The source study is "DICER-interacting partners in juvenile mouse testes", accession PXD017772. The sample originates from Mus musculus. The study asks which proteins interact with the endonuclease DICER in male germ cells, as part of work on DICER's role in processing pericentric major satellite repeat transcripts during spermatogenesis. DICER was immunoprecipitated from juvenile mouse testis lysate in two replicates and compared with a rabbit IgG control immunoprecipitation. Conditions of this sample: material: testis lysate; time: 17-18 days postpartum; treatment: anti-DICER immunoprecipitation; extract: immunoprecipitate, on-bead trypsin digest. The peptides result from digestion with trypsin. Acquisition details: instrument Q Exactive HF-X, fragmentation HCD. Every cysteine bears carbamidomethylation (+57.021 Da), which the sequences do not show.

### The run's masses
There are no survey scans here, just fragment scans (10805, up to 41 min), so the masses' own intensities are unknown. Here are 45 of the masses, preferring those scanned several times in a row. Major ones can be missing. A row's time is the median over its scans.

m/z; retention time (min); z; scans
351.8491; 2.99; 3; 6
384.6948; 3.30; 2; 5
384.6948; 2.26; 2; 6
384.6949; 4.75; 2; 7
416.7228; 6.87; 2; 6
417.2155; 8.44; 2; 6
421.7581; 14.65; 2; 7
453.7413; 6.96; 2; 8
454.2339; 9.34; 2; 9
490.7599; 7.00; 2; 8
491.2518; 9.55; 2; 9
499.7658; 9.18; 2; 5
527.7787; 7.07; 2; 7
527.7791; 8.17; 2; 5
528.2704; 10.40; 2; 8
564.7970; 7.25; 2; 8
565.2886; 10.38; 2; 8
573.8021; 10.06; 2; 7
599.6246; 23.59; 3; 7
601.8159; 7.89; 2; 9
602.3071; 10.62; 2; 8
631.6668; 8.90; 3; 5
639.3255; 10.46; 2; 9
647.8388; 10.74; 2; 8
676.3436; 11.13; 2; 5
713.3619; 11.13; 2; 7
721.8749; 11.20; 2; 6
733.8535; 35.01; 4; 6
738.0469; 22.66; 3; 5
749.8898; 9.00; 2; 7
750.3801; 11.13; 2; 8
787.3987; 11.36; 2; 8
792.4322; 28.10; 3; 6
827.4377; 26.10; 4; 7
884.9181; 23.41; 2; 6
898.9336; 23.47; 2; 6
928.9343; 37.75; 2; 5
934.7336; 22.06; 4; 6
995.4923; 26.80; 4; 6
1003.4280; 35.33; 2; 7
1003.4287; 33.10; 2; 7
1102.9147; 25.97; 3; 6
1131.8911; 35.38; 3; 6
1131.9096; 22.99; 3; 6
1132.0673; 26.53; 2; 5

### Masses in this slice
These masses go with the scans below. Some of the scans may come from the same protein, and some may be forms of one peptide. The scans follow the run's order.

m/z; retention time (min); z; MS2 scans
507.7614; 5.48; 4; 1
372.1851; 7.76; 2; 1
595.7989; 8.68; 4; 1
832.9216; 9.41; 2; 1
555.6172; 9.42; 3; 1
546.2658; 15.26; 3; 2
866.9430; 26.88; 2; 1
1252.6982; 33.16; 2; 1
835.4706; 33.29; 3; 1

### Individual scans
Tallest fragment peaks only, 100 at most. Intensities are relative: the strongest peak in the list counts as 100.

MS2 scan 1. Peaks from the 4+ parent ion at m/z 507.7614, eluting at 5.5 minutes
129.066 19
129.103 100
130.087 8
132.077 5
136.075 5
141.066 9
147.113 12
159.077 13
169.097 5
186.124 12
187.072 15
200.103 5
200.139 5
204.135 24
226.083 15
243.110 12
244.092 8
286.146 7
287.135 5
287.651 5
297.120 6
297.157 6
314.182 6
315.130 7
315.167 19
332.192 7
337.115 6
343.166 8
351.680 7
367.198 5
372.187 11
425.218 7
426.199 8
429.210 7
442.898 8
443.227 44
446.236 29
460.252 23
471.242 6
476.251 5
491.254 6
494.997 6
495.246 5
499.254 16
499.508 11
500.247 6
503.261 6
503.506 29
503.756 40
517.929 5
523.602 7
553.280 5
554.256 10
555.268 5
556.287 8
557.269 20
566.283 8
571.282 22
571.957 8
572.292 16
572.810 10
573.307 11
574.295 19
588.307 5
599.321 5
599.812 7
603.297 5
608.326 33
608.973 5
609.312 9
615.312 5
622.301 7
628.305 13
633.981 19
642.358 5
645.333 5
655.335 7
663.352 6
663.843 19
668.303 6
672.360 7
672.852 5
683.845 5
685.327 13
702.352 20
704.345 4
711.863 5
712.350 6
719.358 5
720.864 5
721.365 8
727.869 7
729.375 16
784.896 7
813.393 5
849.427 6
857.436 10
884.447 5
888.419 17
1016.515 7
Match: GEGVQNQAKKGVEGAQNQGK via the M+1 peak - tentative, 40% or GEGVQN[Deamidated]QAKKGVEGAQNQGK - speculative, 30% or GEGVQNQ[Deamidated]AKKGVEGAQNQGK - speculative, 10% or GEGVQ[Deamidated]NQAKKGVEGAQNQGK - speculative, 10%
Peak labels (first sequence): 129.10: y1-H2O, 446.24: y4, 204.14: y2, 557.27: y5-NH3, 702.35: y7, 315.17: y3-NH3, 574.30: y5, 187.07: b2, 226.08: b3-H2O, 685.33: y7-NH3, 159.08: a2, 628.31: y6-NH3, 147.11: y1, 186.12: y2-H2O, 130.09: y1-NH3, 244.09: b3, 332.19: y3, 429.21: y4-NH3, 351.68: y7^2, 314.18: y3-H2O, 503.26: prec-NH3^4, 645.33: y6, 813.39: y8-H2O, 287.65: y5^2

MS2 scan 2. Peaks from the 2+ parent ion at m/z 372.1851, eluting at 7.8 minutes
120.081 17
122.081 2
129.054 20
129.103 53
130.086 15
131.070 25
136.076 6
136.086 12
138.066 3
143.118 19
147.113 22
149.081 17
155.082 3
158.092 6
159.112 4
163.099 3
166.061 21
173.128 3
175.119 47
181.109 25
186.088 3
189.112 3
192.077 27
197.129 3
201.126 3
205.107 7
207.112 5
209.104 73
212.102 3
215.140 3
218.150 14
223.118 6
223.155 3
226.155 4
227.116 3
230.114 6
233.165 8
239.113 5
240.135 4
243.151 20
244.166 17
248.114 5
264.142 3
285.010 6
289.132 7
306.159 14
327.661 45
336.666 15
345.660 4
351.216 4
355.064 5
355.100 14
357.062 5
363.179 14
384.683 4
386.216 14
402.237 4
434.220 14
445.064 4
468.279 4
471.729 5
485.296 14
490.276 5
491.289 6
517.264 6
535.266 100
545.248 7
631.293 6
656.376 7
Match: HATGAMR - speculative, 35%
Peak labels: 535.27: y5, 209.10: b2, 175.12: y1, 181.11: a2, 363.18: prec-H2O^2, 306.16: y2, 434.22: y4, 289.13: y2-NH3, 230.11: internal ATG, 158.09: y1-NH3, 212.10: internal ATG-H2O

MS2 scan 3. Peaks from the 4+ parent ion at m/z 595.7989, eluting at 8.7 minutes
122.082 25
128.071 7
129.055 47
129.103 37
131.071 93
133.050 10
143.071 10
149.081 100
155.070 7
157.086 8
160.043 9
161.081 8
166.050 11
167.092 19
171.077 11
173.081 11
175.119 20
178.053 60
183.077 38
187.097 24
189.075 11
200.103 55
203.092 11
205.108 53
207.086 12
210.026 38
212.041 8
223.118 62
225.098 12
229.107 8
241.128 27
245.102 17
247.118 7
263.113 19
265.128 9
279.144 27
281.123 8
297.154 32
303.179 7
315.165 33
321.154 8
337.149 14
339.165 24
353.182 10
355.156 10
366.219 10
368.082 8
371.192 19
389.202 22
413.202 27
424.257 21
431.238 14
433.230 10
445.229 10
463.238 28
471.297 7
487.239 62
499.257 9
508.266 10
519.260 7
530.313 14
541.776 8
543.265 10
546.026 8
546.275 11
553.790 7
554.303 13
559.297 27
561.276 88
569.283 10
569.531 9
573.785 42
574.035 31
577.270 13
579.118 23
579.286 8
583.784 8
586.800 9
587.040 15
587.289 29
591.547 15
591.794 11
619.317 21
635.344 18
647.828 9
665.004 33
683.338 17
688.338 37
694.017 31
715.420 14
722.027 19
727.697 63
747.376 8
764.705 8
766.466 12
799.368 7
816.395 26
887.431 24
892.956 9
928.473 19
Match: AQTSHANLRADAEKAQEQQQR - firm, 99%
Peak labels: 727.70: y19^3, 200.10: b2, 183.08: b2-NH3, 688.34: y5, 665.00: y17^3, 694.02: y18^3, 559.30: y4, 816.40: y6, 887.43: y7, 389.20: b11^3, 619.32: y16^3, 175.12: y1, 928.47: y16^2, 683.34: b13^2, 591.55: prec-NH3^4, 431.24: y3, 591.79: prec-NH3^4 iso1, 546.28: y19^4 iso1, 508.27: y8^2, 892.96: y15^2, 499.26: y8-H2O^2, 747.38: b14^2, 546.03: y19^4, 303.18: y2, 799.37: y6-NH3

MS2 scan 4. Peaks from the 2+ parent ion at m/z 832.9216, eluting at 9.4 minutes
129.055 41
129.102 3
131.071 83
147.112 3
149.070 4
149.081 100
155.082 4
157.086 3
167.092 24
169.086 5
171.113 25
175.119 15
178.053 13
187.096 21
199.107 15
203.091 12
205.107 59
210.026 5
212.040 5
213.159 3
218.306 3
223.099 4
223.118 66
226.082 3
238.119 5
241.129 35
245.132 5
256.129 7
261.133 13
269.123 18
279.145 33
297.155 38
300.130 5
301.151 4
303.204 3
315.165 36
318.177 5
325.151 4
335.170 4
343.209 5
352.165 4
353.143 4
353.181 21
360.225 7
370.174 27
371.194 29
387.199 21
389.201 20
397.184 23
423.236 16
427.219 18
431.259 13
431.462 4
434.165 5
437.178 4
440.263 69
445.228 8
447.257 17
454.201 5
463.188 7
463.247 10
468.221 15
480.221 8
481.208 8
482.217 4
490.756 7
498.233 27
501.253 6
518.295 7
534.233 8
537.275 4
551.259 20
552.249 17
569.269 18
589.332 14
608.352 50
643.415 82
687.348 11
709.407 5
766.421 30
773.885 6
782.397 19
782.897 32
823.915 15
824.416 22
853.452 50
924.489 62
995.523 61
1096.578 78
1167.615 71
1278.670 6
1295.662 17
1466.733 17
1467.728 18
Match: TPGNQATAASGTPAPPAR - firm, 99%
Peak labels: 1096.58: y12, 1167.62: y13, 440.26: y4, 924.49: y10, 995.52: y11, 608.35: y6, 853.45: y9, 315.17: internal ATAA, 782.90: y17^2 iso1, 766.42: y8, 370.17: b4, 498.23: b5, 171.11: a2, 397.18: internal PGNQ, 824.42: prec-NH3^2, 551.26: b6-H2O, 782.40: y17^2, 269.12: internal PGN, 1467.73: y16 iso1, 569.27: b6, 1466.73: y16, 552.25: b6-NH3, 1295.66: y14, 423.24: y4-NH3, 823.92: prec-H2O^2, 199.11: b2, 175.12: y1, 468.22: internal PGNQA, 480.22: b5-H2O, 481.21: b5-NH3, 256.13: b3, 773.89: y17-NH3^2, 343.21: y3, 238.12: b3-H2O, 300.13: internal GNQ, 709.41: y7, 352.17: b4-H2O, 301.15: internal QAT, 353.14: b4-NH3, 155.08: internal PG

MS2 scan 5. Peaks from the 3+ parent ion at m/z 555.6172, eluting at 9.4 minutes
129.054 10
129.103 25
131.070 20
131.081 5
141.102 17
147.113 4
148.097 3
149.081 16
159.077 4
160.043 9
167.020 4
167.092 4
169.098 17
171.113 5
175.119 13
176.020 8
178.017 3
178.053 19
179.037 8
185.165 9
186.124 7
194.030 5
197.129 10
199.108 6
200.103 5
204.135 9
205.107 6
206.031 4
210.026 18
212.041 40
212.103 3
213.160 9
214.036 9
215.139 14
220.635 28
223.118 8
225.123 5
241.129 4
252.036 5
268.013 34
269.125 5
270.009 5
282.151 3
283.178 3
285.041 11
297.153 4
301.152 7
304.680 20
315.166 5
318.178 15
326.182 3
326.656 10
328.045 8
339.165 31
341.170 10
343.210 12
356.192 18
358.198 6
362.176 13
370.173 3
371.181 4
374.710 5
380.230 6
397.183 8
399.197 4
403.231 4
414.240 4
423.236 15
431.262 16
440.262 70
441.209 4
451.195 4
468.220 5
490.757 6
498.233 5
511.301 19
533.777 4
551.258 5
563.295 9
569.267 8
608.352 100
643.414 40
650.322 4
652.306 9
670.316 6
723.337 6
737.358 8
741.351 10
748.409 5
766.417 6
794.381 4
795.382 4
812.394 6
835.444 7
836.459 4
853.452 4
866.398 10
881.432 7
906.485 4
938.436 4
Same neutral mass as scan 4, at another charge and at about the same time. Shared peaks include scan 4's b5, b6, y1, y3, y4, y6, y8 and y9.
Match: TPGNQATAASGTPAPPAR - firm, 99%
Peak labels: 608.35: y6, 440.26: y4, 220.64: y4^2, 304.68: y6^2, 511.30: y5, 423.24: y4-NH3, 175.12: y1, 343.21: y3, 741.35: b8, 652.31: b7-H2O, 397.18: internal PGNQ, 569.27: b6, 835.44: y9-H2O, 301.15: internal QAT, 766.42: y8, 199.11: b2, 723.34: b8-H2O, 670.32: b7, 812.39: b9, 551.26: b6-H2O, 269.13: internal PGN, 374.71: y8-H2O^2, 498.23: b5, 171.11: a2, 468.22: internal PGNQA, 315.17: internal ATAA, 748.41: y8-H2O, 795.38: b9-H2O iso1, 794.38: b9-H2O, 853.45: y9, 906.49: y10-H2O, 938.44: b11-H2O, 326.18: y3-NH3, 370.17: b4

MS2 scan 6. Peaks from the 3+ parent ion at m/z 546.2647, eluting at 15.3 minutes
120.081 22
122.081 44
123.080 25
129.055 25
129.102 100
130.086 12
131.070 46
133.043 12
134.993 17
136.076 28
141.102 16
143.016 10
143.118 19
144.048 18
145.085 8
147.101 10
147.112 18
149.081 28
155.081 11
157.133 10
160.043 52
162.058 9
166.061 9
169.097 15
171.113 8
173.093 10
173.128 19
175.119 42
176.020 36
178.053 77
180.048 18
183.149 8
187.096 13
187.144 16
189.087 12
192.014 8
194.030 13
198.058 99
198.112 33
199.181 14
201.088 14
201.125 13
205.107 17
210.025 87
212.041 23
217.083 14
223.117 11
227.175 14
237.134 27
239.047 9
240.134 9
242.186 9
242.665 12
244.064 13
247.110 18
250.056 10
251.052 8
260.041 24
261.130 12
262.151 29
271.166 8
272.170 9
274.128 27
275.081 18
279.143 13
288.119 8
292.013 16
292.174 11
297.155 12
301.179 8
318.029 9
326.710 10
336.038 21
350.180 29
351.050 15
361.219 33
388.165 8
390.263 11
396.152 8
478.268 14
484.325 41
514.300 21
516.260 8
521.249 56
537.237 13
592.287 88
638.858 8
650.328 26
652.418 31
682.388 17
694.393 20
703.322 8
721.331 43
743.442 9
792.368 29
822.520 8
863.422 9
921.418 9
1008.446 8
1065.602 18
Match: LKNCLSEAEACVSR - firm, 99%
Peak labels: 592.29: y5, 521.25: y4, 721.33: y6, 175.12: y1, 361.22: y3, 262.15: y2, 350.18: b6-NH3^2, 792.37: y7, 261.13: y4^2, 133.04: imm. C(cam), 242.19: b2, 921.42: y8, 703.32: y6-H2O, 516.26: b4, 1008.45: y9

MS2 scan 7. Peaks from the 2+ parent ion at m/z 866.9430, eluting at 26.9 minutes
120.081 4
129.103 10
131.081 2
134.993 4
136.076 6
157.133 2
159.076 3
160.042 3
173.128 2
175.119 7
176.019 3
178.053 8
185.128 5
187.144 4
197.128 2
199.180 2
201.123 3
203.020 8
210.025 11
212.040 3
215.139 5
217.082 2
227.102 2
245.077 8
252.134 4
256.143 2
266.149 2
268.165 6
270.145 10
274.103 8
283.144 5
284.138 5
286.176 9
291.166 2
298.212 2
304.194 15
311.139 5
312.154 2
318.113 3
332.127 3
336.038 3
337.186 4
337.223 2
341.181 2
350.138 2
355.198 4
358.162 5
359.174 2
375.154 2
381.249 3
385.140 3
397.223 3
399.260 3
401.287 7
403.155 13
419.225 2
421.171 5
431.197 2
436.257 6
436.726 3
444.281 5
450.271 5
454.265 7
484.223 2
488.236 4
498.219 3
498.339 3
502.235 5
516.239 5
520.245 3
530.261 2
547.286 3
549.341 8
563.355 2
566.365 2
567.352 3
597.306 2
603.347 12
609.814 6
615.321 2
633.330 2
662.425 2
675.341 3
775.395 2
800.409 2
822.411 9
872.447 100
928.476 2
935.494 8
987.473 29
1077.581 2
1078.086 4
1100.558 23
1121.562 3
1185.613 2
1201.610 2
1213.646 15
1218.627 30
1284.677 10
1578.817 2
Match: no peptide assigned

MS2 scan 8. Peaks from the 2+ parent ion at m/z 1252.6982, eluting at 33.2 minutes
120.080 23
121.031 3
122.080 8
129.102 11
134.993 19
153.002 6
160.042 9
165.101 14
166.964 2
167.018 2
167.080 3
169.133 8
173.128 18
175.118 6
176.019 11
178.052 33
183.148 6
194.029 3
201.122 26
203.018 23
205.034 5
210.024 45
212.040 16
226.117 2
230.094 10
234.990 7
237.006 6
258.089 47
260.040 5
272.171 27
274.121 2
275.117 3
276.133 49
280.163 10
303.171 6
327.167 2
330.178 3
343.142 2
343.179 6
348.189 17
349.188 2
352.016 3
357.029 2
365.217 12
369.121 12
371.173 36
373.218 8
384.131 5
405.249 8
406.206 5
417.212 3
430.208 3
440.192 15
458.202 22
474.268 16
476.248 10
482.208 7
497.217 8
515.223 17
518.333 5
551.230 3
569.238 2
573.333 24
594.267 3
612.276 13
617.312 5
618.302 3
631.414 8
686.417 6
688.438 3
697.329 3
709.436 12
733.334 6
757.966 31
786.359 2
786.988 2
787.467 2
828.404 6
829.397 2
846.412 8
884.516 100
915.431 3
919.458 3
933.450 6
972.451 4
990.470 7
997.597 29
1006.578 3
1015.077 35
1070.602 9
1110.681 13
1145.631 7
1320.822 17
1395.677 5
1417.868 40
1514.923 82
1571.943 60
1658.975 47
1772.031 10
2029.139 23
Match: SIFQPCLSGPPPLLLPTIVTTPR - firm, 99%
Peak labels: 884.52: y8, 1514.92: y14, 1571.94: y15, 276.13: internal FQ, 1658.98: y16, 258.09: internal PC, 1417.87: y13, 371.17: internal PCL, 1015.08: y19^2, 757.97: y14^2, 997.60: y9, 272.17: y2, 201.12: b2, 573.33: y5, 120.08: imm. F, 2029.14: y19, 458.20: internal PCLS, 173.13: a2, 1320.82: y12, 348.19: b3, 515.22: internal PCLSG, 474.27: y4, 612.28: internal PCLSGP, 1110.68: y10, 709.44: y13^2, 476.25: b4, 230.09: internal PC-CO, 1070.60: y20-NH3^2, 631.41: internal PPPLLL, 373.22: y3, 405.25: internal PPPL, 846.41: b7, 990.47: b9, 933.45: b8, 733.33: b6, 686.42: y6, 175.12: y1, 828.40: b7-H2O, 518.33: internal PPPLL, 972.45: b9-H2O, 330.18: b3-H2O, 915.43: b8-H2O, 349.19: internal GPPP, 829.40: b7-NH3, 226.12: internal QP, 274.12: internal CL, 787.47: y7

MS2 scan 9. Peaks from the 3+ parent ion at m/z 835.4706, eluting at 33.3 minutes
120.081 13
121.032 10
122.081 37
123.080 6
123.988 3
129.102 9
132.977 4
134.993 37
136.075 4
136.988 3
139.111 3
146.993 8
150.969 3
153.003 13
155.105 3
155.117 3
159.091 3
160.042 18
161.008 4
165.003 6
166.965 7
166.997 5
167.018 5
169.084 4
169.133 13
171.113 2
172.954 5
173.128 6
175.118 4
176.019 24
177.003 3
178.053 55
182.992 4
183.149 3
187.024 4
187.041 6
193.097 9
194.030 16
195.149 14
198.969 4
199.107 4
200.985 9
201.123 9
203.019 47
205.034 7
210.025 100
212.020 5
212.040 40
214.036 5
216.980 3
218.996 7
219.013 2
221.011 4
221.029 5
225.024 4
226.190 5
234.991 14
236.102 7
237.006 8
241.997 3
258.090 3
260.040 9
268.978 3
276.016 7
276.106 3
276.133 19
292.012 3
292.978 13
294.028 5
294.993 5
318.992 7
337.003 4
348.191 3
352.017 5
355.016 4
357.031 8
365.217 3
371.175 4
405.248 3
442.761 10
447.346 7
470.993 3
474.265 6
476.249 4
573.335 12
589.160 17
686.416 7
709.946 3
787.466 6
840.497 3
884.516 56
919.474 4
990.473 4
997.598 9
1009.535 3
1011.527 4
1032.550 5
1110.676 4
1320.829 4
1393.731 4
Same neutral mass as scan 8, in a different charge state and at about the same time. Shared peaks include scan 8's y4, y5, y6, y7, y8, y9, y10 and y12.
Match: SIFQPCLSGPPPLLLPTIVTTPR - firm, 99%
Peak labels: 884.52: y8, 120.08: imm. F, 573.34: y5, 442.76: y8^2, 997.60: y9, 201.12: b2, 686.42: y6, 173.13: a2, 474.27: y4, 787.47: y7, 1110.68: y10, 175.12: y1, 990.47: b9, 1320.83: y12, 476.25: b4, 348.19: b3

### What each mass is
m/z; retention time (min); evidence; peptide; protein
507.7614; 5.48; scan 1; GEGVQNQAKKGVEGAQNQGK via the M+1 peak (modification uncertain); Rrbp1
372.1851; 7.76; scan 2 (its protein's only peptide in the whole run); HATGAMR (only a guess); Pkp3, if the peptide is right (rests on one peptide)
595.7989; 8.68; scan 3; AQTSHANLRADAEKAQEQQQR; Rrbp1
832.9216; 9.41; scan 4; TPGNQATAASGTPAPPAR; Ybx2
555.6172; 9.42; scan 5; TPGNQATAASGTPAPPAR; Ybx2
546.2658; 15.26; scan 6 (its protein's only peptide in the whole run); LKNCLSEAEACVSR; Kdm5c (rests on one peptide)
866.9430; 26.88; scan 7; unknown; -
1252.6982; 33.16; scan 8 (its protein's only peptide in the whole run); SIFQPCLSGPPPLLLPTIVTTPR; Cul9 (rests on one peptide)
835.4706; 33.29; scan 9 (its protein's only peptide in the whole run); SIFQPCLSGPPPLLLPTIVTTPR; Cul9 (rests on one peptide)

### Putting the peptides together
- Scans 1 and 3: 2 peptides of Ribosome-binding protein 1 (Rrbp1, Q99PL5). These scans cover residues 371-390 and 1097-1117 of its 1605 residues.